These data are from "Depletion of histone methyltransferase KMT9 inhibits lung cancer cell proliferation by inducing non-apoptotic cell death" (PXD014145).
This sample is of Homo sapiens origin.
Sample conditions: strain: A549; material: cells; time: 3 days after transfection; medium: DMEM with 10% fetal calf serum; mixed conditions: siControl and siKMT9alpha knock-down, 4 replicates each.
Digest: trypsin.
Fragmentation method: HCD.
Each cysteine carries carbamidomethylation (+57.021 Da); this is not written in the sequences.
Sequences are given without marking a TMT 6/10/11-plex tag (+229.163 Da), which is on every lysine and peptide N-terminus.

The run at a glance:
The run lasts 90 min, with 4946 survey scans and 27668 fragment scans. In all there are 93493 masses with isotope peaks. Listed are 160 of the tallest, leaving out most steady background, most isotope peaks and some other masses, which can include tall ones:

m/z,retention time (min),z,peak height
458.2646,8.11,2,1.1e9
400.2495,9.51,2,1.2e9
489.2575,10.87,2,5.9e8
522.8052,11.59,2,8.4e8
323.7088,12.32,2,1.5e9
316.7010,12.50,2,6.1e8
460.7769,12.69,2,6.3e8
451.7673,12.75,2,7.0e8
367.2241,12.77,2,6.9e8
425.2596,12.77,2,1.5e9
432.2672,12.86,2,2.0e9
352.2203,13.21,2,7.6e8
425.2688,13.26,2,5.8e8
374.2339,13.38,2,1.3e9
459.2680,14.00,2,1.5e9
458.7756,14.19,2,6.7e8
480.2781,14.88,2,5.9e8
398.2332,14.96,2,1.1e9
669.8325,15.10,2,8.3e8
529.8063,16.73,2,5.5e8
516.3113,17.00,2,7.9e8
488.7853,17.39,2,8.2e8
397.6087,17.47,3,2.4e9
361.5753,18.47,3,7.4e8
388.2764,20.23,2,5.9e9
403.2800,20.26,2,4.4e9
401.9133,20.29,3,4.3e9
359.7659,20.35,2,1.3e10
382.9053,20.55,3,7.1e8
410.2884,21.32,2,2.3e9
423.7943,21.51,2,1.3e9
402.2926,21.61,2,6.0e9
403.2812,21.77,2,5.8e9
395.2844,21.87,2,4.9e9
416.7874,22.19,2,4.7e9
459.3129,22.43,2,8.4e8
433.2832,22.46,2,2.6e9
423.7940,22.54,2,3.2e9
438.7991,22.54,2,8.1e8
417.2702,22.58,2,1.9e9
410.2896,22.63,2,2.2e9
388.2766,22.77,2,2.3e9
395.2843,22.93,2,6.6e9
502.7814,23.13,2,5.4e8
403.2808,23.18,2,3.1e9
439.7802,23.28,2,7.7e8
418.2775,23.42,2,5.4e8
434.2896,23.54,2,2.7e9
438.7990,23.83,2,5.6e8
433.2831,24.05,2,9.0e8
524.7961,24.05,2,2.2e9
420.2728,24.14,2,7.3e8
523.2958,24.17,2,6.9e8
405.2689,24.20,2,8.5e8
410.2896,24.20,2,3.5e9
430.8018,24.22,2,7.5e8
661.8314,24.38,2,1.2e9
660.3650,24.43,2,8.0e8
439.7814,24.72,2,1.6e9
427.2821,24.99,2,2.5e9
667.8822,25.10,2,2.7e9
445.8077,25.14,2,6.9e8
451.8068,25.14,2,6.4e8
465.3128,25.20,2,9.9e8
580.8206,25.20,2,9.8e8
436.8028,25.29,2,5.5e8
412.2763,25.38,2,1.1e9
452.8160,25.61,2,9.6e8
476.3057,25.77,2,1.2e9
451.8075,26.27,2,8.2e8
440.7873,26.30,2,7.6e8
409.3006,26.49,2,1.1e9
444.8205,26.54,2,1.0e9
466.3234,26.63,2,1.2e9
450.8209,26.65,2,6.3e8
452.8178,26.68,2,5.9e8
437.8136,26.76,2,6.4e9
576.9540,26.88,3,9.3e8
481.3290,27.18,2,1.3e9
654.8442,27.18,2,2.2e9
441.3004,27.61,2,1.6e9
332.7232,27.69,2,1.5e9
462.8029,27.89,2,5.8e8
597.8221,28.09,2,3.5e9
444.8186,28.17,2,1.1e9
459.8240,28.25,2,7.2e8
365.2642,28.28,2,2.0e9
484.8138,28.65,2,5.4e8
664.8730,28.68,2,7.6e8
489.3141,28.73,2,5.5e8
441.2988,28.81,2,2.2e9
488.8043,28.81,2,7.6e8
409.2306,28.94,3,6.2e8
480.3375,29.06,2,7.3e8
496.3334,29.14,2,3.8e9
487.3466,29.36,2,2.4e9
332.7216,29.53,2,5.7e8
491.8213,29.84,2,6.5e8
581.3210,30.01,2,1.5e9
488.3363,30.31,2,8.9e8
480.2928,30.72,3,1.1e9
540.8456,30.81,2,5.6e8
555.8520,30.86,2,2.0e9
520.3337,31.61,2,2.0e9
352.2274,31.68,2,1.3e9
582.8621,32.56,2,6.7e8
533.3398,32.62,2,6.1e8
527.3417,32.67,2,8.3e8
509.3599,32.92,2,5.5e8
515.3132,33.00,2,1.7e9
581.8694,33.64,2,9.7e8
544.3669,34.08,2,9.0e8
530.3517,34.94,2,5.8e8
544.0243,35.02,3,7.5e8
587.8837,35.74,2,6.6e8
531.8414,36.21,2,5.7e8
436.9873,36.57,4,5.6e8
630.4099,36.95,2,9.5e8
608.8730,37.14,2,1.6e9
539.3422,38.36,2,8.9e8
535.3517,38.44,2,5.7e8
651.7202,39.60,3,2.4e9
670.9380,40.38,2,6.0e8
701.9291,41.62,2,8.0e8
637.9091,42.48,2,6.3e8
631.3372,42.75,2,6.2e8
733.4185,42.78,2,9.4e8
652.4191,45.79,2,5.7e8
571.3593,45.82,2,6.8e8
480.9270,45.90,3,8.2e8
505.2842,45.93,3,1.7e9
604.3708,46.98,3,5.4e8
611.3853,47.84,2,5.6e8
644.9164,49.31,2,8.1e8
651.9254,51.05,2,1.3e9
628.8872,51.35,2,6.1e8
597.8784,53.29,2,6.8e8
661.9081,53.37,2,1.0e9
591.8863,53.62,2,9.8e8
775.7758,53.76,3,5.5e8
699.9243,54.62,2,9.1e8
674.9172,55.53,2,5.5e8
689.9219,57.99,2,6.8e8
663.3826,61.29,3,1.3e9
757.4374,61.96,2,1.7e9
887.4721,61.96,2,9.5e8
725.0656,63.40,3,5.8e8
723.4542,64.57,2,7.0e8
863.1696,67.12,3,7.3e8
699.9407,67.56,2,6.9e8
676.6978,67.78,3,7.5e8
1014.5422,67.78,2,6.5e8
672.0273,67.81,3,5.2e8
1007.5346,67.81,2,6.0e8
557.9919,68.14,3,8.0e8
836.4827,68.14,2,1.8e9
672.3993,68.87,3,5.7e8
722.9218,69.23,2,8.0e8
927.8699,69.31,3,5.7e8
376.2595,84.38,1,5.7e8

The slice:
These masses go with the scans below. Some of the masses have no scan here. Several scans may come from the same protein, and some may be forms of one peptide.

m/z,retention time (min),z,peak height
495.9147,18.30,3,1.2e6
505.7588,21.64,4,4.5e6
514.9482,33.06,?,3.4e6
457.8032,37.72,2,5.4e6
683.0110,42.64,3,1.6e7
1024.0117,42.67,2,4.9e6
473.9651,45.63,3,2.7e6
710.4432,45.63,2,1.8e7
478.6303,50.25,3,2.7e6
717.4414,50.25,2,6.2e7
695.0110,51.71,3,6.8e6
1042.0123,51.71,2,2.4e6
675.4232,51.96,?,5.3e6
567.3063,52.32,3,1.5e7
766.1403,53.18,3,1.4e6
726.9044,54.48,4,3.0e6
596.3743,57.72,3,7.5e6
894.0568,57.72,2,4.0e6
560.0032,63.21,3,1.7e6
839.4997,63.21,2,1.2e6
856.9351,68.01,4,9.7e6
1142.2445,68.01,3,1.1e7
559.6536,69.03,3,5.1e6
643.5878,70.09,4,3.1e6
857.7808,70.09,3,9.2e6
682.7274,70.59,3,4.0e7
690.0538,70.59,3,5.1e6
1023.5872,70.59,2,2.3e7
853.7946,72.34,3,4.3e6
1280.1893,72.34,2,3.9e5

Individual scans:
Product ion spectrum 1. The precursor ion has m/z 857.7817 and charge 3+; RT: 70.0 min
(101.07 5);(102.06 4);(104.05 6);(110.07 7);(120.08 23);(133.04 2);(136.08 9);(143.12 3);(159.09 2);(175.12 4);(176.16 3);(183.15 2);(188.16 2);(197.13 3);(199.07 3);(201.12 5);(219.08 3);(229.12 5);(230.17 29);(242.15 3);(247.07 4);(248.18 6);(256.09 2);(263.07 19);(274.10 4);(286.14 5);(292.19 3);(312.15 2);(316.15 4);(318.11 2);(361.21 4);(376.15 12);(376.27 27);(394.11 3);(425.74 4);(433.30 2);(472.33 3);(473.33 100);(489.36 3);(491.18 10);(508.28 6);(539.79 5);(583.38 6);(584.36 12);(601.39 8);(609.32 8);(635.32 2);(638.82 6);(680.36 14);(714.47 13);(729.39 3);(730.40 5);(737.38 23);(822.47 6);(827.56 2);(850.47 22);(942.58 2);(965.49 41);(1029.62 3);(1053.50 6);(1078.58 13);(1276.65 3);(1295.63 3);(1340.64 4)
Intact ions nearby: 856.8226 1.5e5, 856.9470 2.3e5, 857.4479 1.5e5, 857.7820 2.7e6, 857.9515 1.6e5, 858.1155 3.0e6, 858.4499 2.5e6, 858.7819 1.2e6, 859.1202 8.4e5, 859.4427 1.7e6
Assignment: MFTAGIDLM(ox)DMASDILQPK
Match confidence: 90%
Other contenders: MFTAGIDLMDM(ox)ASDILQPK (10%)
Source protein: Delta(3,5)-Delta(2,4)-dienoyl-CoA isomerase, mitochondrial (ECH1, Q13011)
Peak identities for the first candidate:
| m/z | ion |
|---|---|
| 376.27 | y1 |
| 473.33 | y2 |
| 601.39 | y3 |
| 714.47 | y4 |
| 827.56 | y5 |
| 942.58 | y6 |
| 1029.62 | y7 |
| 361.21 | b1 |
| 508.28 | b2 |
| 609.32 | b3 |
| 680.36 | b4 |
| 737.38 | b5 |
| 850.47 | b6 |
| 965.49 | b7 |
| 1078.58 | b8 |
| 1340.64 | b10 |
| 583.38 | y3-H2O |
| 584.36 | y3-NH3 |
| 1276.65 | b10-CH4SO |
| 822.47 | a6 |
| 201.12 | ID-CO internal |
| 219.08 | DM-CO internal |
| 229.12 | ID internal |
| 242.15 | LQ internal |
| 247.07 | DM internal |
| 256.09 | ASD-H2O internal |
| 263.07 | M(ox)D internal |
| 274.10 | ASD internal |
| 286.14 | GID internal |
| 316.15 | SDI internal |
| 318.11 | DMA internal |
| 376.15 | DLM(ox) internal |
| 394.11 | M(ox)DM internal |
| 491.18 | DLM(ox)D internal |
| 101.07 | immonium Q |
| 104.05 | immonium M |
| 120.08 | immonium F |
| 230.17 | tag ion |

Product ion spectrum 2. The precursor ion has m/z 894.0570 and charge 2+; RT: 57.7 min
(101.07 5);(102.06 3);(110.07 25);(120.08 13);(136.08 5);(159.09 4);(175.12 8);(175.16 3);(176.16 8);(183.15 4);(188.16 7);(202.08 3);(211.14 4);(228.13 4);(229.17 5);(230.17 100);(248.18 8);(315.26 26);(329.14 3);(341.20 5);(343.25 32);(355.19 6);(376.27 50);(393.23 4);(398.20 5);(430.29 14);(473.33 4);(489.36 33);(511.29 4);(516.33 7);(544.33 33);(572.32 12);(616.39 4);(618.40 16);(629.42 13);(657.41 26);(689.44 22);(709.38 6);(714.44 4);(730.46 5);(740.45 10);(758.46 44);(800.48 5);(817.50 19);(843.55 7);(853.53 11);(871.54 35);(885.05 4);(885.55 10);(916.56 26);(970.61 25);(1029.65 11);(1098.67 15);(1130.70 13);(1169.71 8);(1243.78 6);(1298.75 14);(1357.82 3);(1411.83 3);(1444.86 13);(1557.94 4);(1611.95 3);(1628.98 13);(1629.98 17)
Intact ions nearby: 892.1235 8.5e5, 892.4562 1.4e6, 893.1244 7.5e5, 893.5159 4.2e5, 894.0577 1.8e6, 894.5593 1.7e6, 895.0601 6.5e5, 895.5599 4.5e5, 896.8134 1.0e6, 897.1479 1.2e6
Assignment: ISNLTIVQAEIK
Match confidence: 99%
Source protein: Inhibitor of nuclear factor kappa-B kinase-interacting protein (IKBIP, Q70UQ0)
Peak identities:
| m/z | ion |
|---|---|
| 376.27 | y1 |
| 489.36 | y2 |
| 618.40 | y3 |
| 689.44 | y4 |
| 817.50 | y5 |
| 916.56 | y6 |
| 1029.65 | y7 |
| 1130.70 | y8 |
| 1243.78 | y9 |
| 1357.82 | y10 |
| 1444.86 | y11 |
| 343.25 | b1 |
| 430.29 | b2 |
| 544.33 | b3 |
| 657.41 | b4 |
| 758.46 | b5 |
| 871.54 | b6 |
| 970.61 | b7 |
| 1098.67 | b8 |
| 1169.71 | b9 |
| 1298.75 | b10 |
| 1411.83 | b11 |
| 800.48 | y5-NH3 |
| 740.45 | b5-H2O |
| 853.53 | b6-H2O |
| 315.26 | a1 |
| 516.33 | a3 |
| 629.42 | a4 |
| 730.46 | a5 |
| 843.55 | a6 |
| 885.05 | p-H2O++ |
| 885.55 | p-NH3++ |
| 202.08 | SN internal |
| 228.13 | NL internal |
| 329.14 | QAE internal |
| 101.07 | immonium Q |
| 102.06 | immonium E |
| 230.17 | tag ion |

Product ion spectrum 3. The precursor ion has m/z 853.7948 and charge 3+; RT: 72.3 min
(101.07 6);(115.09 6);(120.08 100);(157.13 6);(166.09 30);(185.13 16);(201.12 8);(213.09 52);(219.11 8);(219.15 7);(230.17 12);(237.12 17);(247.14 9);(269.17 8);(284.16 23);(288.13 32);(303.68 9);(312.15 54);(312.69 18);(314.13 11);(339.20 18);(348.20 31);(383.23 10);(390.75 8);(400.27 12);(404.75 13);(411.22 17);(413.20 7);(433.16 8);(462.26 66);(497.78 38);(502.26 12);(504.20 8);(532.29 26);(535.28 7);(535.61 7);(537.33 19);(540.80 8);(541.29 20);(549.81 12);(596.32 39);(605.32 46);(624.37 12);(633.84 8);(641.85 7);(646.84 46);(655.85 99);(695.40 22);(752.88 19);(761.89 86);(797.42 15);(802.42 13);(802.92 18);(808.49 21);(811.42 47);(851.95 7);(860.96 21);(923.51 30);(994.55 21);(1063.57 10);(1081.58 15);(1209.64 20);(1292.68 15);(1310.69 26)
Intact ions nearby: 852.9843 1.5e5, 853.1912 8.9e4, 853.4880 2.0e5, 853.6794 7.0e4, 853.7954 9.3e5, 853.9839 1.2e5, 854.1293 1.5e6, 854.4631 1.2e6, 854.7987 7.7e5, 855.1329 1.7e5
Assignment: GIHSAIDASQTPDVVFASILAAF
Match confidence: 99%
Source protein: Adenylate kinase 2, mitochondrial (AK2, P54819)
Peak identities:
| m/z | ion |
|---|---|
| 166.09 | y1 |
| 237.12 | y2 |
| 400.27 | b2 |
| 537.33 | b3 |
| 269.17 | b3++ |
| 624.37 | b4 |
| 312.69 | b4++ |
| 695.40 | b5 |
| 348.20 | b5++ |
| 808.49 | b6 |
| 404.75 | b6++ |
| 923.51 | b7 |
| 462.26 | b7++ |
| 994.55 | b8 |
| 497.78 | b8++ |
| 1081.58 | b9 |
| 541.29 | b9++ |
| 1209.64 | b10 |
| 605.32 | b10++ |
| 1310.69 | b11 |
| 655.85 | b11++ |
| 761.89 | b13++ |
| 811.42 | b14++ |
| 860.96 | b15++ |
| 219.11 | y2-H2O |
| 303.68 | b4-H2O++ |
| 339.20 | b5-H2O++ |
| 1063.57 | b9-H2O |
| 532.29 | b9-H2O++ |
| 596.32 | b10-H2O++ |
| 1292.68 | b11-H2O |
| 646.84 | b11-H2O++ |
| 752.88 | b13-H2O++ |
| 802.42 | b14-H2O++ |
| 802.92 | b14-NH3++ |
| 851.95 | b15-H2O++ |
| 157.13 | AI-CO internal |
| 185.13 | AI internal |
| 201.12 | SI internal |
| 213.09 | PD internal |
| 219.15 | VF-CO internal |
| 247.14 | VF internal |
| 312.15 | PDV internal |
| 314.13 | TPD internal |
| 411.22 | PDVV internal |
| 413.20 | TPDV internal |
| 101.07 | immonium Q |
| 120.08 | immonium F |
| 230.17 | tag ion |

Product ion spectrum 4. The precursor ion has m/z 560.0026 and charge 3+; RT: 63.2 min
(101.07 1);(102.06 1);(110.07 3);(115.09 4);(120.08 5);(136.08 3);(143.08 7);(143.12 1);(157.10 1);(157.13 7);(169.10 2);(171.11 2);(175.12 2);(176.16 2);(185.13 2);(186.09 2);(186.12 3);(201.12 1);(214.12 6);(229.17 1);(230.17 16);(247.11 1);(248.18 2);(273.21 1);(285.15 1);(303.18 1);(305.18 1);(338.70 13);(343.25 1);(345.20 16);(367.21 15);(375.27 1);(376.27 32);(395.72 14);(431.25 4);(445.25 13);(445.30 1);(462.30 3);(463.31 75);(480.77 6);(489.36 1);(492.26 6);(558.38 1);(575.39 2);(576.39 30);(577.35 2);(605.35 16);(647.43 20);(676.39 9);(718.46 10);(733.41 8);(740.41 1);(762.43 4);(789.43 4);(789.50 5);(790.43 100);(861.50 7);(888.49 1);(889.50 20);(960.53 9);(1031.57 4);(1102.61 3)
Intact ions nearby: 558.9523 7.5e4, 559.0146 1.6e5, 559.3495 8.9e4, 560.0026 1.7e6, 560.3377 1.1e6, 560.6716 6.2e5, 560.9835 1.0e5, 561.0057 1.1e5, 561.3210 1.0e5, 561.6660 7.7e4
Assignment: DFLAGGVAAAISK
Match confidence: 99%
Source protein: ADP/ATP translocase 2 (SLC25A5, P05141)
Peak identities:
| m/z | ion |
|---|---|
| 376.27 | y1 |
| 463.31 | y2 |
| 576.39 | y3 |
| 647.43 | y4 |
| 718.46 | y5 |
| 789.50 | y6 |
| 345.20 | b1 |
| 492.26 | b2 |
| 605.35 | b3 |
| 676.39 | b4 |
| 733.41 | b5 |
| 790.43 | b6 |
| 889.50 | b7 |
| 960.53 | b8 |
| 1031.57 | b9 |
| 1102.61 | b10 |
| 445.30 | y2-H2O |
| 558.38 | y3-H2O |
| 577.35 | a3 |
| 762.43 | a6 |
| 861.50 | a7 |
| 115.09 | AA-CO internal |
| 143.08 | AA internal |
| 143.12 | VA-CO internal |
| 157.10 | GV internal |
| 157.13 | LA-CO internal |
| 171.11 | VA internal |
| 185.13 | LA internal |
| 186.09 | AGG internal |
| 201.12 | IS internal |
| 214.12 | GGV internal |
| 285.15 | AGGV internal |
| 120.08 | immonium F |
| 230.17 | tag ion |

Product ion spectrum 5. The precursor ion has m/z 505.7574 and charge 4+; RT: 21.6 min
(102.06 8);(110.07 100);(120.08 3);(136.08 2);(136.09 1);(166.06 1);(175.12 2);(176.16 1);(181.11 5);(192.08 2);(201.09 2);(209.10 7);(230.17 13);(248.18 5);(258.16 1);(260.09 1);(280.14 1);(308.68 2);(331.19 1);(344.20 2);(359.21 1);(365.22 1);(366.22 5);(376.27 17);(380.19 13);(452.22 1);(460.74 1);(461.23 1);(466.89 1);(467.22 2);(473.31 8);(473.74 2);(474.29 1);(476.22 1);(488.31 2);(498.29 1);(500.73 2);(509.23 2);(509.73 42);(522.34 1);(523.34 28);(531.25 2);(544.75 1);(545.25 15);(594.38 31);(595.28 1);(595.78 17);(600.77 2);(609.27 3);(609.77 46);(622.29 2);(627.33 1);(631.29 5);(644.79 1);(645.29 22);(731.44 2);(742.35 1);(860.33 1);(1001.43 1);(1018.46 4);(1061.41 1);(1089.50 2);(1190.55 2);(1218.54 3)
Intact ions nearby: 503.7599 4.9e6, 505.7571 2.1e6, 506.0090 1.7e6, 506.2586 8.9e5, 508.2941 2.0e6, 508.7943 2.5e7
Assignment: EREDSGDAEAHAFK
Match confidence: 99%
Source protein: Bromodomain-containing protein 7 (BRD7, Q9NPI1)
Peak identities:
| m/z | ion |
|---|---|
| 376.27 | y1 |
| 523.34 | y2 |
| 594.38 | y3 |
| 731.44 | y4 |
| 366.22 | y4++ |
| 359.21 | b1 |
| 258.16 | b2++ |
| 380.19 | b4++ |
| 452.22 | b6++ |
| 1018.46 | b7 |
| 509.73 | b7++ |
| 1089.50 | b8 |
| 545.25 | b8++ |
| 1218.54 | b9 |
| 609.77 | b9++ |
| 645.29 | b10++ |
| 476.22 | b11+++ |
| 498.29 | b2-NH3 |
| 627.33 | b3-NH3 |
| 742.35 | b4-NH3 |
| 1001.43 | b7-NH3 |
| 500.73 | b7-H2O++ |
| 600.77 | b9-H2O++ |
| 1190.55 | a9 |
| 181.11 | AH-CO internal |
| 201.09 | AE internal |
| 209.10 | AH internal |
| 260.09 | DSG internal |
| 280.14 | AHA internal |
| 102.06 | immonium E |
| 110.07 | immonium H |
| 120.08 | immonium F |
| 230.17 | tag ion |

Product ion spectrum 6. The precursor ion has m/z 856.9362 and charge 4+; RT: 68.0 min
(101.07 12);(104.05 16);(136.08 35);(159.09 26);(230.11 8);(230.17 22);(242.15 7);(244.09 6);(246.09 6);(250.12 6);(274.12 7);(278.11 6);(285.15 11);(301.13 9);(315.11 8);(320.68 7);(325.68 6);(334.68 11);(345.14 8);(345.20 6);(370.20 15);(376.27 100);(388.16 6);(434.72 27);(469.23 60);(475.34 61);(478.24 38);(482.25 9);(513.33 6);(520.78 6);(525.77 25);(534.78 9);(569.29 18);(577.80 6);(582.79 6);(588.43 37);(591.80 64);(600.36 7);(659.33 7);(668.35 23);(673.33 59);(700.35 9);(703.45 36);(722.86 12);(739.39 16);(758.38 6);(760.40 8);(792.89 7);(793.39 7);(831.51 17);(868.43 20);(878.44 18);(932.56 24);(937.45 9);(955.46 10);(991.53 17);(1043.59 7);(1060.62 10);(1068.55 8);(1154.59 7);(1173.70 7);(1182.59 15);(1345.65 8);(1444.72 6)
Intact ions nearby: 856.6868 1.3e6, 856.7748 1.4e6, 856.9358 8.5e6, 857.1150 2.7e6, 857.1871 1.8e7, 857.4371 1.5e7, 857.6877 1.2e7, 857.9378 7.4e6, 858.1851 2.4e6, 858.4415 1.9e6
Assignment: DHSVAESLNYVASWNMSMLQTQDLVK
Match confidence: 99%
Source protein: Delta(3,5)-Delta(2,4)-dienoyl-CoA isomerase, mitochondrial (ECH1, Q13011)
Peak identities:
| m/z | ion |
|---|---|
| 376.27 | y1 |
| 475.34 | y2 |
| 588.43 | y3 |
| 703.45 | y4 |
| 831.51 | y5 |
| 932.56 | y6 |
| 1060.62 | y7 |
| 1173.70 | y8 |
| 345.20 | b1 |
| 482.25 | b2 |
| 569.29 | b3 |
| 285.15 | b3++ |
| 668.35 | b4 |
| 334.68 | b4++ |
| 739.39 | b5 |
| 370.20 | b5++ |
| 868.43 | b6 |
| 434.72 | b6++ |
| 955.46 | b7 |
| 478.24 | b7++ |
| 1068.55 | b8 |
| 534.78 | b8++ |
| 1182.59 | b9 |
| 591.80 | b9++ |
| 1345.65 | b10 |
| 673.33 | b10++ |
| 1444.72 | b11 |
| 722.86 | b11++ |
| 758.38 | b12++ |
| 1043.59 | y7-NH3 |
| 325.68 | b4-H2O++ |
| 937.45 | b7-H2O |
| 469.23 | b7-H2O++ |
| 525.77 | b8-H2O++ |
| 582.79 | b9-H2O++ |
| 792.89 | b13-H2O++ |
| 1154.59 | a9 |
| 230.11 | QT internal |
| 242.15 | LQ internal |
| 244.09 | QD internal |
| 246.09 | NM internal |
| 250.12 | NY-CO internal |
| 274.12 | SW internal |
| 278.11 | NY internal |
| 301.13 | WN internal |
| 345.14 | TQD internal |
| 388.16 | SWN internal |
| 101.07 | immonium Q |
| 104.05 | immonium M |
| 136.08 | immonium Y |
| 159.09 | immonium W |
| 230.17 | tag ion |
| 793.39 | b13-H2O++ isotope |

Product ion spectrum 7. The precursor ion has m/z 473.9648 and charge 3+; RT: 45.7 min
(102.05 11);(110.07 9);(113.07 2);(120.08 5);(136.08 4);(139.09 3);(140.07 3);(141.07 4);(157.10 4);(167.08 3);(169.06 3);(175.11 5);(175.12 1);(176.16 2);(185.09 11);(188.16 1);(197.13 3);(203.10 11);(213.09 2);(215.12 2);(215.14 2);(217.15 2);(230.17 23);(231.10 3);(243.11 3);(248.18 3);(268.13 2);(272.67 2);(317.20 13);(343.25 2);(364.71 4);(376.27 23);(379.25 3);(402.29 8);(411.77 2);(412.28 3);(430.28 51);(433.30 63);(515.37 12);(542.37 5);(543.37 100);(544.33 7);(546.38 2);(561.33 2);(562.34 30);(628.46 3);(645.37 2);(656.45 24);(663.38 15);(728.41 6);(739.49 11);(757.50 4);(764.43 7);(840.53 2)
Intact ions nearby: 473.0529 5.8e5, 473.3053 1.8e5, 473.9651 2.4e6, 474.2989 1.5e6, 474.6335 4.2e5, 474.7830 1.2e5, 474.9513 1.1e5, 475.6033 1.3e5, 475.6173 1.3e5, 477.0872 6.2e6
Assignment: SLLITTEGK
Match confidence: 99%
Source protein: Protein RCC2 (RCC2, Q9P258)
Peak identities:
| m/z | ion |
|---|---|
| 376.27 | y1 |
| 433.30 | y2 |
| 217.15 | y2++ |
| 562.34 | y3 |
| 663.38 | y4 |
| 764.43 | y5 |
| 317.20 | b1 |
| 430.28 | b2 |
| 543.37 | b3 |
| 656.45 | b4 |
| 757.50 | b5 |
| 544.33 | y3-H2O |
| 272.67 | y3-H2O++ |
| 645.37 | y4-H2O |
| 412.28 | b2-H2O |
| 739.49 | b5-H2O |
| 840.53 | b6-H2O |
| 402.29 | a2 |
| 515.37 | a3 |
| 628.46 | a4 |
| 175.11 | TT-CO internal |
| 185.09 | TT-H2O internal |
| 197.13 | IT-H2O internal |
| 203.10 | TT internal |
| 213.09 | TE-H2O internal |
| 215.14 | IT internal |
| 231.10 | TE internal |
| 102.05 | immonium E |
| 230.17 | tag ion |

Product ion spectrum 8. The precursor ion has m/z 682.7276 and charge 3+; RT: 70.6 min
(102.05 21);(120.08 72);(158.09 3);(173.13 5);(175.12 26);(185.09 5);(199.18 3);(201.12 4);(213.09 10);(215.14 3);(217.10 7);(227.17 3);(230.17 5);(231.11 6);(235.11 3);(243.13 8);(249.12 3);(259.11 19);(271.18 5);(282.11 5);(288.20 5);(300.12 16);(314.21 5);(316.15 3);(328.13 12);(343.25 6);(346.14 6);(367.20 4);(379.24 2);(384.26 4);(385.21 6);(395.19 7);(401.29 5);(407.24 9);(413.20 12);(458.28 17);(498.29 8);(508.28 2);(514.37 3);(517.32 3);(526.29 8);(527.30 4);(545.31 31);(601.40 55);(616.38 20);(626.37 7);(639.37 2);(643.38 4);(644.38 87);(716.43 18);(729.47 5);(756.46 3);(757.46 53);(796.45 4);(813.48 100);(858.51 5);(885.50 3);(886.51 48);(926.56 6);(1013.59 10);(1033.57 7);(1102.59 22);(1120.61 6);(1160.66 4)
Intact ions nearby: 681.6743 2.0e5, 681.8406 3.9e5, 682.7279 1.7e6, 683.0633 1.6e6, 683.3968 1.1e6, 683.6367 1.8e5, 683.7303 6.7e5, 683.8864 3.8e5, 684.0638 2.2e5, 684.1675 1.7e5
Assignment: LDSVIEFSIPDSLLIR
Match confidence: 99%
Source protein: Adenylate kinase 2, mitochondrial (AK2, P54819)
Peak identities:
| m/z | ion |
|---|---|
| 175.12 | y1 |
| 288.20 | y2 |
| 401.29 | y3 |
| 514.37 | y4 |
| 601.40 | y5 |
| 716.43 | y6 |
| 813.48 | y7 |
| 407.24 | y7++ |
| 926.56 | y8 |
| 1013.59 | y9 |
| 1160.66 | y10 |
| 343.25 | b1 |
| 458.28 | b2 |
| 545.31 | b3 |
| 644.38 | b4 |
| 757.46 | b5 |
| 886.51 | b6 |
| 1033.57 | b7 |
| 1120.61 | b8 |
| 158.09 | y1-NH3 |
| 271.18 | y2-NH3 |
| 384.26 | y3-NH3 |
| 796.45 | y7-NH3 |
| 527.30 | b3-H2O |
| 626.37 | b4-H2O |
| 1102.59 | b8-H2O |
| 517.32 | a3 |
| 616.38 | a4 |
| 729.47 | a5 |
| 858.51 | a6 |
| 173.13 | SI-CO internal |
| 185.09 | PD-CO internal |
| 199.18 | LL-CO internal |
| 201.12 | SI internal |
| 213.09 | PD internal |
| 215.14 | IE-CO internal |
| 217.10 | FS-H2O internal |
| 227.17 | LL internal |
| 235.11 | FS internal |
| 243.13 | IE internal |
| 282.11 | PDS-H2O internal |
| 300.12 | PDS internal |
| 314.21 | SLL internal |
| 316.15 | DSL internal |
| 413.20 | SIPD internal |
| 526.29 | PDSLL internal |
| 639.37 | PDSLLI internal |
| 102.05 | immonium E |
| 120.08 | immonium F |
| 230.17 | tag ion |

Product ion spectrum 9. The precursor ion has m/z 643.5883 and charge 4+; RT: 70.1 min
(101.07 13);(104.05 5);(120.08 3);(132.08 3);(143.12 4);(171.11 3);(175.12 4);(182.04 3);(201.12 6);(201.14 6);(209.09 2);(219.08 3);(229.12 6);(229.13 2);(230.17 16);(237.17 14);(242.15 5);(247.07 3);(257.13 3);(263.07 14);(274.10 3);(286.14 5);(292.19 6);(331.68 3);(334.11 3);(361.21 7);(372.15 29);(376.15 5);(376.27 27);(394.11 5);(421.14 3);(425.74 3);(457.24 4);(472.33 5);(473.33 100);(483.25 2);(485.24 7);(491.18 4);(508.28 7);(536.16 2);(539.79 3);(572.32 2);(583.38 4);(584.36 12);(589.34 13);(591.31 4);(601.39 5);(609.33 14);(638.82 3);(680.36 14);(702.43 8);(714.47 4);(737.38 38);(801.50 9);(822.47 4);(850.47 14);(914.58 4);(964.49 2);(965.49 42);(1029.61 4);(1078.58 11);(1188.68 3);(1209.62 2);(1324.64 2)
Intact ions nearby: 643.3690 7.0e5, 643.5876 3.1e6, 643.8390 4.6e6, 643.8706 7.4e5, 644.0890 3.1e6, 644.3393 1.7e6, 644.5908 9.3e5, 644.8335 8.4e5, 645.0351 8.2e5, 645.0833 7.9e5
Same neutral mass as scan 1, at another charge and at about the same time. A modification may sit on another residue here, which would move the fragments between the two sites. Recurring here: scan 1's b6, b7, b8, y1, y2, y3, y4 and y7.
Assignment: MFTAGIDLMDM(ox)ASDILQPK
Match confidence: 95%
Other contenders: MFTAGIDLM(ox)DMASDILQPK (5%)
Source protein: Delta(3,5)-Delta(2,4)-dienoyl-CoA isomerase, mitochondrial (ECH1, Q13011)
Peak identities for the first candidate:
| m/z | ion |
|---|---|
| 376.27 | y1 |
| 473.33 | y2 |
| 237.17 | y2++ |
| 601.39 | y3 |
| 714.47 | y4 |
| 1029.61 | y7 |
| 361.21 | b1 |
| 508.28 | b2 |
| 609.33 | b3 |
| 680.36 | b4 |
| 737.38 | b5 |
| 850.47 | b6 |
| 965.49 | b7 |
| 1078.58 | b8 |
| 1209.62 | b9 |
| 1324.64 | b10 |
| 583.38 | y3-H2O |
| 584.36 | y3-NH3 |
| 591.31 | b3-H2O |
| 822.47 | a6 |
| 143.12 | GI-CO internal |
| 171.11 | GI internal |
| 201.12 | ID-CO internal |
| 219.08 | M(ox)A internal |
| 229.12 | ID internal |
| 242.15 | LQ internal |
| 247.07 | MD internal |
| 263.07 | DM(ox) internal |
| 274.10 | ASD internal |
| 286.14 | GID internal |
| 334.11 | DM(ox)A internal |
| 394.11 | MDM(ox) internal |
| 421.14 | DM(ox)AS internal |
| 101.07 | immonium Q |
| 104.05 | immonium M |
| 120.08 | immonium F |
| 230.17 | tag ion |

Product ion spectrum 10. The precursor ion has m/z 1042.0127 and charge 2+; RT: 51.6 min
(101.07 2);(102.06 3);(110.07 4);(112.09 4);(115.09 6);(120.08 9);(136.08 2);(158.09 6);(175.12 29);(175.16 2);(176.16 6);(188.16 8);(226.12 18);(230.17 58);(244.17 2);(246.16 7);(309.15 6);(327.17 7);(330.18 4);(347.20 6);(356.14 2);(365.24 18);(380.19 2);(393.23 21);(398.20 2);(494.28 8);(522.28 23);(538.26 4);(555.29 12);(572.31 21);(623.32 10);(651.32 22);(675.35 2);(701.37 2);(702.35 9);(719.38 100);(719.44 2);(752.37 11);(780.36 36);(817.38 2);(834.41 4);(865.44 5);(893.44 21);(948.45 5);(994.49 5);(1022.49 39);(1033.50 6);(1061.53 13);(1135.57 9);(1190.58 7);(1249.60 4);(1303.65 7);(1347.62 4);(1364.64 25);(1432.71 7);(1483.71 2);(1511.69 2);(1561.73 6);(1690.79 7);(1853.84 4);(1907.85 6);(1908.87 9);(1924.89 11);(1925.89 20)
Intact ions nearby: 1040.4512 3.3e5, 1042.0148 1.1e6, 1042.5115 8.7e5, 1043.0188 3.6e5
Assignment: YEEELEINDFPQTAR
Match confidence: 99%
Source protein: Probable ATP-dependent RNA helicase DDX46 (DDX46, Q7L014)
Peak identities:
| m/z | ion |
|---|---|
| 175.12 | y1 |
| 246.16 | y2 |
| 347.20 | y3 |
| 572.31 | y5 |
| 719.38 | y6 |
| 834.41 | y7 |
| 948.45 | y8 |
| 1061.53 | y9 |
| 1190.58 | y10 |
| 1303.65 | y11 |
| 1432.71 | y12 |
| 1690.79 | y14 |
| 393.23 | b1 |
| 522.28 | b2 |
| 651.32 | b3 |
| 780.36 | b4 |
| 893.44 | b5 |
| 1022.49 | b6 |
| 1135.57 | b7 |
| 1249.60 | b8 |
| 1364.64 | b9 |
| 1511.69 | b10 |
| 158.09 | y1-NH3 |
| 330.18 | y3-NH3 |
| 555.29 | y5-NH3 |
| 701.37 | y6-H2O |
| 702.35 | y6-NH3 |
| 817.38 | y7-NH3 |
| 1347.62 | b9-NH3 |
| 365.24 | a1 |
| 494.28 | a2 |
| 623.32 | a3 |
| 752.37 | a4 |
| 865.44 | a5 |
| 994.49 | a6 |
| 1483.71 | a10 |
| 1033.50 | p-NH3++ |
| 226.12 | PQ internal |
| 309.15 | PQT-H2O internal |
| 327.17 | PQT internal |
| 398.20 | PQTA internal |
| 101.07 | immonium Q |
| 102.06 | immonium E |
| 112.09 | immonium R-NH3 |
| 120.08 | immonium F |
| 136.08 | immonium Y |
| 230.17 | tag ion |

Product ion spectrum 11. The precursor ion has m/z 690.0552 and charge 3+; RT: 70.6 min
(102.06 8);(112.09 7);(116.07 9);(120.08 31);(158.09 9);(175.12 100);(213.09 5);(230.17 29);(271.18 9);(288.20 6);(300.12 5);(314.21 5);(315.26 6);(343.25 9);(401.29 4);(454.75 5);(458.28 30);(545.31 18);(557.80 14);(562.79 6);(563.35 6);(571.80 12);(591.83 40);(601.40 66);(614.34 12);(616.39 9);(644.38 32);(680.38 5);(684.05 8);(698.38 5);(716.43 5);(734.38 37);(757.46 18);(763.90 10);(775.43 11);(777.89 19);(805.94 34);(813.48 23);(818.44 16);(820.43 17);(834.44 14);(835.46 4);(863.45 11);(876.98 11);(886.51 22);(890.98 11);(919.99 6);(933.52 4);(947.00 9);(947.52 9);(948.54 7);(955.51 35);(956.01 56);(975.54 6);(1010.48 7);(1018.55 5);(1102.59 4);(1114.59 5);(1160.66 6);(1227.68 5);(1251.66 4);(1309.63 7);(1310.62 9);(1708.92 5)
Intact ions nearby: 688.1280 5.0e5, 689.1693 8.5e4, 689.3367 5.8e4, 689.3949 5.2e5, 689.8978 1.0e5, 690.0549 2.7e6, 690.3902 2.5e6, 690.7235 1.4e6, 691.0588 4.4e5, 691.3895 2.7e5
Assignment: none found

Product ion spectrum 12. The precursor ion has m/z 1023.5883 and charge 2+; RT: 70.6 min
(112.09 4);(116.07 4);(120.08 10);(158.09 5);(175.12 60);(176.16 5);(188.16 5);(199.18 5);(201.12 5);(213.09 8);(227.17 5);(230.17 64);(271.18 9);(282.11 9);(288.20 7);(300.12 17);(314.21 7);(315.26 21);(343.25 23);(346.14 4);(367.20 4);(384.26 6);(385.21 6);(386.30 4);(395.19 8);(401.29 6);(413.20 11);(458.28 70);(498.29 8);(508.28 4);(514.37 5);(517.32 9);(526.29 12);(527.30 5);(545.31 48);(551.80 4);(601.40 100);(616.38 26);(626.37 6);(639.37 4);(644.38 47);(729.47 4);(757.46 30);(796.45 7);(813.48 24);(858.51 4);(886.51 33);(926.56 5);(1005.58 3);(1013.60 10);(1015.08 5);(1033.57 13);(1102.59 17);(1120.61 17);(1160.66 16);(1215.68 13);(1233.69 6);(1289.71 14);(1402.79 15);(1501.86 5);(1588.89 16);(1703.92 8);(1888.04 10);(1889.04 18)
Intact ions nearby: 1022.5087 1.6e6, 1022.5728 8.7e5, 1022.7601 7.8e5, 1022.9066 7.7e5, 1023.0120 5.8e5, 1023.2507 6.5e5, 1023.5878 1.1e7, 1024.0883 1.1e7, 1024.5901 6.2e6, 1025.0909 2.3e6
Same neutral mass as scan 8, in a different charge state and at about the same time. Recurring here: that scan's y2, y3, y4, y5, y7, y8, y9 and y10.
Assignment: LDSVIEFSIPDSLLIR
Match confidence: 99%
Source protein: Adenylate kinase 2, mitochondrial (AK2, P54819)
Peak identities:
| m/z | ion |
|---|---|
| 175.12 | y1 |
| 288.20 | y2 |
| 401.29 | y3 |
| 514.37 | y4 |
| 601.40 | y5 |
| 813.48 | y7 |
| 926.56 | y8 |
| 1013.60 | y9 |
| 1160.66 | y10 |
| 1289.71 | y11 |
| 1402.79 | y12 |
| 1501.86 | y13 |
| 1588.89 | y14 |
| 1703.92 | y15 |
| 343.25 | b1 |
| 458.28 | b2 |
| 545.31 | b3 |
| 644.38 | b4 |
| 757.46 | b5 |
| 886.51 | b6 |
| 1033.57 | b7 |
| 1120.61 | b8 |
| 1233.69 | b9 |
| 158.09 | y1-NH3 |
| 271.18 | y2-NH3 |
| 384.26 | y3-NH3 |
| 796.45 | y7-NH3 |
| 527.30 | b3-H2O |
| 626.37 | b4-H2O |
| 1102.59 | b8-H2O |
| 1215.68 | b9-H2O |
| 315.26 | a1 |
| 517.32 | a3 |
| 616.38 | a4 |
| 729.47 | a5 |
| 858.51 | a6 |
| 1005.58 | a7 |
| 1015.08 | p-NH3++ |
| 199.18 | LL-CO internal |
| 201.12 | SI internal |
| 213.09 | PD internal |
| 227.17 | LL internal |
| 282.11 | PDS-H2O internal |
| 300.12 | PDS internal |
| 314.21 | SLL internal |
| 413.20 | SIPD internal |
| 526.29 | PDSLL internal |
| 639.37 | PDSLLI internal |
| 112.09 | immonium R-NH3 |
| 120.08 | immonium F |
| 230.17 | tag ion |

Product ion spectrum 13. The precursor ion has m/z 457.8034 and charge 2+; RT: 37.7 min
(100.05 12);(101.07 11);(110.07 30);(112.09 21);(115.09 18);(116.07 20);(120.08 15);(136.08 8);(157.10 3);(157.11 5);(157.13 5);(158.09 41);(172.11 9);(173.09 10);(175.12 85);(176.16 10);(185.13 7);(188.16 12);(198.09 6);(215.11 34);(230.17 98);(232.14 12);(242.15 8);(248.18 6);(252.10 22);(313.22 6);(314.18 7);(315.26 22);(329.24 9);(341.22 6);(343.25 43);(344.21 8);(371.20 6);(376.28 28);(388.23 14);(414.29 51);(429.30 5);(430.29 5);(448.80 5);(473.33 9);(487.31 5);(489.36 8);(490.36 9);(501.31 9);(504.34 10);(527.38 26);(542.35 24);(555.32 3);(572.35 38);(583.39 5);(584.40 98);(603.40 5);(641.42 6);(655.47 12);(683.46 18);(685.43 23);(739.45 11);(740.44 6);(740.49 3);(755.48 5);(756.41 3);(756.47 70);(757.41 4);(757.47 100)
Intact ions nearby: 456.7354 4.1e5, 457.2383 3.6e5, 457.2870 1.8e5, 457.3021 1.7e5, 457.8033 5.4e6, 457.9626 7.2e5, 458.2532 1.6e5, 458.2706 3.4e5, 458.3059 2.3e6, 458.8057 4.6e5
Assignment: LALGVGR
Match confidence: 98%
Source protein: NIF3-like protein 1 (NIF3L1, Q9GZT8) (or a close relative)
Peak identities:
| m/z | ion |
|---|---|
| 175.12 | y1 |
| 232.14 | y2 |
| 388.23 | y4 |
| 501.31 | y5 |
| 572.35 | y6 |
| 343.25 | b1 |
| 414.29 | b2 |
| 527.38 | b3 |
| 584.40 | b4 |
| 683.46 | b5 |
| 157.11 | y1-H2O |
| 158.09 | y1-NH3 |
| 215.11 | y2-NH3 |
| 314.18 | y3-NH3 |
| 371.20 | y4-NH3 |
| 555.32 | y6-NH3 |
| 315.26 | a1 |
| 655.47 | a5 |
| 448.80 | p-H2O++ |
| 157.10 | GV internal |
| 157.13 | AL-CO internal |
| 185.13 | AL internal |
| 242.15 | ALG internal |
| 341.22 | ALGV internal |
| 112.09 | immonium R-NH3 |
| 230.17 | tag ion |

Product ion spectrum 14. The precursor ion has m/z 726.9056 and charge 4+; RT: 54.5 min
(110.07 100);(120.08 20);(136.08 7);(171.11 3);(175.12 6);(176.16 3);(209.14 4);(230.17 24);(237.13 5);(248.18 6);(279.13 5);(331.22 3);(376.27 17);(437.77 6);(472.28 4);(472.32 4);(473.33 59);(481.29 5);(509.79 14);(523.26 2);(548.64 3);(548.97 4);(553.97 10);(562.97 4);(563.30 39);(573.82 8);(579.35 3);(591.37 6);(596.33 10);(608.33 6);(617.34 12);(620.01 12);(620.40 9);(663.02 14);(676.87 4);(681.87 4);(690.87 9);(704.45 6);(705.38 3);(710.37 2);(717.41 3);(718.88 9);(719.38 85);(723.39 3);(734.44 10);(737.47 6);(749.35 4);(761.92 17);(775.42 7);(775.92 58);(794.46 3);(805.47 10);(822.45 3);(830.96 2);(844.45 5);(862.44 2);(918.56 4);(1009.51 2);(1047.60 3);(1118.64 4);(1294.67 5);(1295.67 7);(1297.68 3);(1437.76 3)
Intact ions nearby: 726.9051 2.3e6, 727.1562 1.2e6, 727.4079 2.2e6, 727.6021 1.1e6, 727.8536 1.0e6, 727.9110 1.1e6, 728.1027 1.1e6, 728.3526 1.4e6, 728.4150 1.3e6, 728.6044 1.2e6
Assignment: KGVCDQSFGIHVAELANFPK
Match confidence: 99%
Source protein: DNA mismatch repair protein Msh2 (MSH2, P43246)
Peak identities:
| m/z | ion |
|---|---|
| 376.27 | y1 |
| 473.33 | y2 |
| 620.40 | y3 |
| 734.44 | y4 |
| 805.47 | y5 |
| 918.56 | y6 |
| 1047.60 | y7 |
| 1118.64 | y8 |
| 509.79 | b5++ |
| 573.82 | b6++ |
| 617.34 | b7++ |
| 690.87 | b8++ |
| 1437.76 | b9 |
| 719.38 | b9++ |
| 775.92 | b10++ |
| 844.45 | b11++ |
| 563.30 | b11+++ |
| 596.33 | b12+++ |
| 620.01 | b13+++ |
| 663.02 | b14+++ |
| 717.41 | y4-NH3 |
| 608.33 | b7-H2O++ |
| 681.87 | b8-H2O++ |
| 710.37 | b9-H2O++ |
| 171.11 | GI internal |
| 209.14 | HV-CO internal |
| 237.13 | HV internal |
| 110.07 | immonium H |
| 120.08 | immonium F |
| 230.17 | tag ion |

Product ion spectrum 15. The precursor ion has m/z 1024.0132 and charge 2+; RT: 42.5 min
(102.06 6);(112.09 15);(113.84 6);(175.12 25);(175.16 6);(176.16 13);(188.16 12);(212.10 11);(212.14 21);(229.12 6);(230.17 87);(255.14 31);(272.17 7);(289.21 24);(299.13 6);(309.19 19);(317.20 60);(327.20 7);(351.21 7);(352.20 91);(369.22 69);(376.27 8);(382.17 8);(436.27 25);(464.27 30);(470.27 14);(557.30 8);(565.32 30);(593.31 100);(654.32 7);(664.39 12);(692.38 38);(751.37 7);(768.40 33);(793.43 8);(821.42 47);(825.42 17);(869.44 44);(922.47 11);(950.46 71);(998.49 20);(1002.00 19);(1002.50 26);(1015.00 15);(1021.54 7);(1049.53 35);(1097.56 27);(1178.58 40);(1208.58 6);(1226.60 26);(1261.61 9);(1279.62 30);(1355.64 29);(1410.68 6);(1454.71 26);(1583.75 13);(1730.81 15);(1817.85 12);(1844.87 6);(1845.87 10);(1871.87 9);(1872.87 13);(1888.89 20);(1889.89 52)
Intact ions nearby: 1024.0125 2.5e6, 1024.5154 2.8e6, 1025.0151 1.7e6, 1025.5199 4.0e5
Assignment: SFEVEEVETPNSTPPR
Match confidence: 99%
Source protein: Septin-9 (SEPTIN9, Q9UHD8)
Peak identities:
| m/z | ion |
|---|---|
| 175.12 | y1 |
| 272.17 | y2 |
| 369.22 | y3 |
| 470.27 | y4 |
| 557.30 | y5 |
| 768.40 | y7 |
| 869.44 | y8 |
| 998.49 | y9 |
| 1097.56 | y10 |
| 1226.60 | y11 |
| 1355.64 | y12 |
| 1454.71 | y13 |
| 1583.75 | y14 |
| 1730.81 | y15 |
| 317.20 | b1 |
| 464.27 | b2 |
| 593.31 | b3 |
| 692.38 | b4 |
| 821.42 | b5 |
| 950.46 | b6 |
| 1049.53 | b7 |
| 1178.58 | b8 |
| 1279.62 | b9 |
| 255.14 | y2-NH3 |
| 351.21 | y3-H2O |
| 352.20 | y3-NH3 |
| 654.32 | y6-NH3 |
| 751.37 | y7-NH3 |
| 1208.58 | y11-H2O |
| 1261.61 | b9-H2O |
| 289.21 | a1 |
| 436.27 | a2 |
| 565.32 | a3 |
| 664.39 | a4 |
| 793.43 | a5 |
| 922.47 | a6 |
| 1021.54 | a7 |
| 1015.00 | p-H2O++ |
| 212.10 | PN internal |
| 229.12 | EV internal |
| 299.13 | PNS internal |
| 102.06 | immonium E |
| 112.09 | immonium R-NH3 |
| 230.17 | tag ion |

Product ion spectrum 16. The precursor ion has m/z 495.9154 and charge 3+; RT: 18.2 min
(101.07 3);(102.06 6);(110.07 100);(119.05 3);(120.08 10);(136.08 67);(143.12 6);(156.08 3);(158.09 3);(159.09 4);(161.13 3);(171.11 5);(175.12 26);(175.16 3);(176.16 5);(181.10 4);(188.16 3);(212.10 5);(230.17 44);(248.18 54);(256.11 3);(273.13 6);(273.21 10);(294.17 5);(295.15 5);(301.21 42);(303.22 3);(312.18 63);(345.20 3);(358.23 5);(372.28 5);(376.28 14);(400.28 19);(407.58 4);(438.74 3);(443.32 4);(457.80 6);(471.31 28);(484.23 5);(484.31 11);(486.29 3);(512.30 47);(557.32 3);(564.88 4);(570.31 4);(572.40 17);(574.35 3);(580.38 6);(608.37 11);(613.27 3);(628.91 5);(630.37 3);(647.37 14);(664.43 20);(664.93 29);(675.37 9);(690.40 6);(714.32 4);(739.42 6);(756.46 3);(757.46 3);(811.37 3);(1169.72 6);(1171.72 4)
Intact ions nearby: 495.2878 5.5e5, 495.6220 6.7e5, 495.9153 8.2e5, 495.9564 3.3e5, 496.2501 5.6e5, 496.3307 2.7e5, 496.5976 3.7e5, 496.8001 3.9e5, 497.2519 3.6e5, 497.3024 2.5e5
Assignment: APNYPTEGN(deam)HR
Match confidence: 99%
Source protein: NIF3-like protein 1 (NIF3L1, Q9GZT8)
Peak identities:
| m/z | ion |
|---|---|
| 175.12 | y1 |
| 312.18 | y2 |
| 484.23 | y4 |
| 613.27 | y5 |
| 714.32 | y6 |
| 811.37 | y7 |
| 301.21 | b1 |
| 512.30 | b3 |
| 675.37 | b4 |
| 158.09 | y1-NH3 |
| 294.17 | y2-H2O |
| 295.15 | y2-NH3 |
| 273.21 | a1 |
| 484.31 | a3 |
| 647.37 | a4 |
| 212.10 | PN internal |
| 102.06 | immonium E |
| 110.07 | immonium H |
| 136.08 | immonium Y |
| 230.17 | tag ion |

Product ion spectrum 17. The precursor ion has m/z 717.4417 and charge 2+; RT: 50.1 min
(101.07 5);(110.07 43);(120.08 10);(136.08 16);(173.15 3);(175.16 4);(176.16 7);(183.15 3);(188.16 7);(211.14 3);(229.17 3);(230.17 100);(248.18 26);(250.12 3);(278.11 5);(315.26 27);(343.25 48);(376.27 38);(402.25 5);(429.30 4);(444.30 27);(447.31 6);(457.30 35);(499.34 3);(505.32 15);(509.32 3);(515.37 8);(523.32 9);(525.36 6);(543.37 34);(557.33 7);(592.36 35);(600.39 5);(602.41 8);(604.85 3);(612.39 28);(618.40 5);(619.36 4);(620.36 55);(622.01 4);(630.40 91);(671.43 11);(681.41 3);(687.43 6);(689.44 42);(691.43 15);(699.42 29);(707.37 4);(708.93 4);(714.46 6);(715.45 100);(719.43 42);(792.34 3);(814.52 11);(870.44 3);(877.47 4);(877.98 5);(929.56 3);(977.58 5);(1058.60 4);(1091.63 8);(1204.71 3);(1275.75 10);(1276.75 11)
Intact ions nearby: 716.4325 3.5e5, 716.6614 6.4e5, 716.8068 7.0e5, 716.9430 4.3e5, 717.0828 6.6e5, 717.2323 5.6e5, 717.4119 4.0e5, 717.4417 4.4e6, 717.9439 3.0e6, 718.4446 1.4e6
Assignment: LNYVPLEK
Match confidence: 99%
Source protein: Probable ATP-dependent RNA helicase DDX46 (DDX46, Q7L014)
Peak identities:
| m/z | ion |
|---|---|
| 376.27 | y1 |
| 505.32 | y2 |
| 618.40 | y3 |
| 715.45 | y4 |
| 814.52 | y5 |
| 977.58 | y6 |
| 1091.63 | y7 |
| 343.25 | b1 |
| 457.30 | b2 |
| 620.36 | b3 |
| 719.43 | b4 |
| 929.56 | b6 |
| 1058.60 | b7 |
| 600.39 | y3-H2O |
| 315.26 | a1 |
| 429.30 | a2 |
| 592.36 | a3 |
| 691.43 | a4 |
| 708.93 | p-NH3++ |
| 183.15 | PL-CO internal |
| 211.14 | PL internal |
| 250.12 | NY-CO internal |
| 278.11 | NY internal |
| 136.08 | immonium Y |
| 230.17 | tag ion |

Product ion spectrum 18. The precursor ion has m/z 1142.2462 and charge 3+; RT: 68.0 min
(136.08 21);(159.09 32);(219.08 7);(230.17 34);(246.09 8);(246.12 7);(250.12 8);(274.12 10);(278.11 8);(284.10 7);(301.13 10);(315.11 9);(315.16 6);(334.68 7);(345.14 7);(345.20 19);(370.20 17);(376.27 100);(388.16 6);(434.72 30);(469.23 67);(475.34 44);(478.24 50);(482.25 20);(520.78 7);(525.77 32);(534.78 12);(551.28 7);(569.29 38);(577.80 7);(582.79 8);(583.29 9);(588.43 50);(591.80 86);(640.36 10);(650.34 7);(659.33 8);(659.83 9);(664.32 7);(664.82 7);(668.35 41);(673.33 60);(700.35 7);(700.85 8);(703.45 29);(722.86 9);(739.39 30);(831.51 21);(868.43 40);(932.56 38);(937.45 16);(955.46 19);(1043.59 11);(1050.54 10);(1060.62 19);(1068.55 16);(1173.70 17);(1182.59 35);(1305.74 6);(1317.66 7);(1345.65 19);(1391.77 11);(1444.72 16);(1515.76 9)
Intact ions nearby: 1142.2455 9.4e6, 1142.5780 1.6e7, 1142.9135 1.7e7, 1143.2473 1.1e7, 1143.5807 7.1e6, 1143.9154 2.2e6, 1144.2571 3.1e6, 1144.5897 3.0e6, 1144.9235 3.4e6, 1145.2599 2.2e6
Same neutral mass as scan 6, in a different charge state and at about the same time. The peaks in common include that scan's y1, y2, y3, y4, y5, y6, y7 and y8.
Assignment: DHSVAESLNYVASWNMSMLQTQDLVK
Match confidence: 99%
Source protein: Delta(3,5)-Delta(2,4)-dienoyl-CoA isomerase, mitochondrial (ECH1, Q13011)
Peak identities:
| m/z | ion |
|---|---|
| 376.27 | y1 |
| 475.34 | y2 |
| 588.43 | y3 |
| 703.45 | y4 |
| 831.51 | y5 |
| 932.56 | y6 |
| 1060.62 | y7 |
| 1173.70 | y8 |
| 1391.77 | y10 |
| 345.20 | b1 |
| 482.25 | b2 |
| 569.29 | b3 |
| 668.35 | b4 |
| 334.68 | b4++ |
| 739.39 | b5 |
| 370.20 | b5++ |
| 868.43 | b6 |
| 434.72 | b6++ |
| 955.46 | b7 |
| 478.24 | b7++ |
| 1068.55 | b8 |
| 534.78 | b8++ |
| 1182.59 | b9 |
| 591.80 | b9++ |
| 1345.65 | b10 |
| 673.33 | b10++ |
| 1444.72 | b11 |
| 722.86 | b11++ |
| 1515.76 | b12 |
| 1043.59 | y7-NH3 |
| 551.28 | b3-H2O |
| 650.34 | b4-H2O |
| 937.45 | b7-H2O |
| 469.23 | b7-H2O++ |
| 1050.54 | b8-H2O |
| 525.77 | b8-H2O++ |
| 582.79 | b9-H2O++ |
| 664.32 | b10-H2O++ |
| 664.82 | b10-NH3++ |
| 640.36 | a4 |
| 1317.66 | a10 |
| 219.08 | MS internal |
| 246.09 | NM internal |
| 246.12 | SW-CO internal |
| 250.12 | NY-CO internal |
| 274.12 | SW internal |
| 278.11 | NY internal |
| 301.13 | WN internal |
| 315.16 | SLN internal |
| 345.14 | TQD internal |
| 388.16 | SWN internal |
| 136.08 | immonium Y |
| 159.09 | immonium W |
| 230.17 | tag ion |
| 583.29 | b9-H2O++ isotope |

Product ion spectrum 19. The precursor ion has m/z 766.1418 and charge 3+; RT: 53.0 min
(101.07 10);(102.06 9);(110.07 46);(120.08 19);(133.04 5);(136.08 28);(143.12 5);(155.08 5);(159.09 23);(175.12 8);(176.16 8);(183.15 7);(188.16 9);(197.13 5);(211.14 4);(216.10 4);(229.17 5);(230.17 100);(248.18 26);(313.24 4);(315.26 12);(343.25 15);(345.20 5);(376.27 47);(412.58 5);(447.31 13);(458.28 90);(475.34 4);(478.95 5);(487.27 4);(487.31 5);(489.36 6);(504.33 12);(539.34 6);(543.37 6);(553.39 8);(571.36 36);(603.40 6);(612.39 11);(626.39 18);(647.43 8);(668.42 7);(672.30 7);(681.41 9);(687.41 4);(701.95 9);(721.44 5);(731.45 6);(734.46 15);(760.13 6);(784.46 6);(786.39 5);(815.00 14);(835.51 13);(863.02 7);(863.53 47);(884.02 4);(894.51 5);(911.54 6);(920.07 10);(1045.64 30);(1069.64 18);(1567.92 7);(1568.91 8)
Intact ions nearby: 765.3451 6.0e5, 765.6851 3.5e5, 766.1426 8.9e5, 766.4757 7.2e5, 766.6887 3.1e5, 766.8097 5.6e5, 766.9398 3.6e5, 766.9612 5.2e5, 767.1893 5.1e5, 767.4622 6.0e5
Assignment: LDLPPEKPLTSSLAK
Match confidence: 99%
Source protein: Bromodomain-containing protein 7 (BRD7, Q9NPI1)
Peak identities:
| m/z | ion |
|---|---|
| 376.27 | y1 |
| 447.31 | y2 |
| 647.43 | y4 |
| 734.46 | y5 |
| 835.51 | y6 |
| 1045.64 | y8 |
| 701.95 | y9++ |
| 815.00 | y11++ |
| 863.53 | y12++ |
| 920.07 | y13++ |
| 343.25 | b1 |
| 458.28 | b2 |
| 571.36 | b3 |
| 668.42 | b4 |
| 894.51 | b6 |
| 626.39 | b7++ |
| 731.45 | b9++ |
| 315.26 | a1 |
| 543.37 | a3 |
| 760.13 | p-H2O+++ |
| 183.15 | LP-CO internal |
| 211.14 | LP internal |
| 487.31 | EK internal |
| 681.41 | PPEK internal |
| 102.06 | immonium E |
| 230.17 | tag ion |

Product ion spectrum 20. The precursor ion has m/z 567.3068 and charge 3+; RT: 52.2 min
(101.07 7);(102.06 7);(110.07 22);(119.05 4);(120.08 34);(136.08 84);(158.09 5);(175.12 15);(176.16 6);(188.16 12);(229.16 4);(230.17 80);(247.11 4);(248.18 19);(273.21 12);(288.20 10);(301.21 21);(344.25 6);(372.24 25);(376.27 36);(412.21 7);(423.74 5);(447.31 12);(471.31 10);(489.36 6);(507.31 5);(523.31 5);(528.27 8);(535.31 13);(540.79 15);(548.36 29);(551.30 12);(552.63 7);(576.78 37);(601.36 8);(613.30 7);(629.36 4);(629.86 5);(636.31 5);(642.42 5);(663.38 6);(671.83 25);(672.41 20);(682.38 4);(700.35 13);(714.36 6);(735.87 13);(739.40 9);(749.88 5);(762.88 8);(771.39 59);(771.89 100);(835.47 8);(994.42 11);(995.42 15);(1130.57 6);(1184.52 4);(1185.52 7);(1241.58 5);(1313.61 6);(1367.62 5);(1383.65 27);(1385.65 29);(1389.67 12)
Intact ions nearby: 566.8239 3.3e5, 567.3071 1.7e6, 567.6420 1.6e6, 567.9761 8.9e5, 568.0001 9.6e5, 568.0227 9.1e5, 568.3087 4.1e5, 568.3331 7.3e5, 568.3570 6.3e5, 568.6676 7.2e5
Assignment: AAYFGIYDTAK with a sodium ion in place of a proton (+21.982 Da); the site is not settled
Match confidence: 90%
Source protein: ADP/ATP translocase 2 (SLC25A5, P05141)
Peak identities:
| m/z | ion |
|---|---|
| 376.27 | y1 |
| 447.31 | y2 |
| 548.36 | y3 |
| 700.35 | y10++ |
| 301.21 | b1 |
| 372.24 | b2 |
| 535.31 | b3 |
| 682.38 | b4 |
| 739.40 | b5 |
| 273.21 | a1 |
| 344.25 | a2 |
| 507.31 | a3 |
| 120.08 | immonium F |
| 136.08 | immonium Y |
| 230.17 | tag ion |

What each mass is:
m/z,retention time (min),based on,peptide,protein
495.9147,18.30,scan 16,APNYPTEGN(deam)HR,NIF3L1
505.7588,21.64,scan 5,EREDSGDAEAHAFK,BRD7
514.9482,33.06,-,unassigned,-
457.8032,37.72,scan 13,LALGVGR,NIF3L1 (or a close relative)
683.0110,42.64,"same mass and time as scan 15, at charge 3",SFEVEEVETPNSTPPR,SEPTIN9
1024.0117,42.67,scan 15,SFEVEEVETPNSTPPR,SEPTIN9
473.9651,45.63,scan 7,SLLITTEGK,RCC2
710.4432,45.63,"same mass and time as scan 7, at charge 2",SLLITTEGK,RCC2
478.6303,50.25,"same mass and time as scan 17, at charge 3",LNYVPLEK,DDX46
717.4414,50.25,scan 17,LNYVPLEK,DDX46
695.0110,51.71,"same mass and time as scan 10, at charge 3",YEEELEINDFPQTAR,DDX46
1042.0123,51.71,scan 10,YEEELEINDFPQTAR,DDX46
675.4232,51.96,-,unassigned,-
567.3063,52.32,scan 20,"AAYFGIYDTAK, carrying a sodium ion in place of a proton (+21.982 Da) at an undetermined site",SLC25A5
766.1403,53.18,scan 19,LDLPPEKPLTSSLAK,BRD7
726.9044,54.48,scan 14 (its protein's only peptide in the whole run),KGVCDQSFGIHVAELANFPK,MSH2 (rests on one peptide)
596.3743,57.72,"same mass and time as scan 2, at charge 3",ISNLTIVQAEIK,IKBIP
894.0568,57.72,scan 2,ISNLTIVQAEIK,IKBIP
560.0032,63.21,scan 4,DFLAGGVAAAISK,SLC25A5
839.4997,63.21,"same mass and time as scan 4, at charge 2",DFLAGGVAAAISK,SLC25A5
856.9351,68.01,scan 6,DHSVAESLNYVASWNMSMLQTQDLVK,ECH1
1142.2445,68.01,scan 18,DHSVAESLNYVASWNMSMLQTQDLVK,ECH1
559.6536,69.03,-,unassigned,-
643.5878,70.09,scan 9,MFTAGIDLMDM(ox)ASDILQPK (site uncertain),ECH1
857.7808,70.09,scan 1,MFTAGIDLM(ox)DMASDILQPK (site uncertain),ECH1
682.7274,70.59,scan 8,LDSVIEFSIPDSLLIR,AK2
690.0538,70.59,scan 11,unassigned,-
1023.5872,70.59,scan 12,LDSVIEFSIPDSLLIR,AK2
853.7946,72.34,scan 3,GIHSAIDASQTPDVVFASILAAF,AK2
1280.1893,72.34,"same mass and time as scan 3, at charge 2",GIHSAIDASQTPDVVFASILAAF,AK2

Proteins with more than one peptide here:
- Scans 1, 6, 9 and 18: 2 peptides of Delta(3,5)-Delta(2,4)-dienoyl-CoA isomerase, mitochondrial (ECH1, Q13011). These scans cover residues 113-131 and 284-309 of its 328 residues.
- Scans 3, 8 and 12: 2 peptides of Adenylate kinase 2, mitochondrial (AK2, P54819). These scans cover residues 122-137 and 205-227 of its 239 residues.
- Scans 4 and 20: 2 peptides of ADP/ATP translocase 2 (SLC25A5, P05141). These scans cover residues 11-23 and 189-199 of its 298 residues.
- Scans 5 and 19: 2 peptides of Bromodomain-containing protein 7 (BRD7, Q9NPI1). These scans cover residues 113-127 and 275-288 of its 651 residues.
- Scans 10 and 17: 2 peptides of Probable ATP-dependent RNA helicase DDX46 (DDX46, Q7L014). These scans cover residues 908-915 and 932-946 of its 1031 residues.
- Scans 13 and 16: 2 peptides of NIF3-like protein 1 (NIF3L1, Q9GZT8). These scans cover residues 158-168 and 280-286 of its 377 residues. 1 of the peptides could also come from a close relative.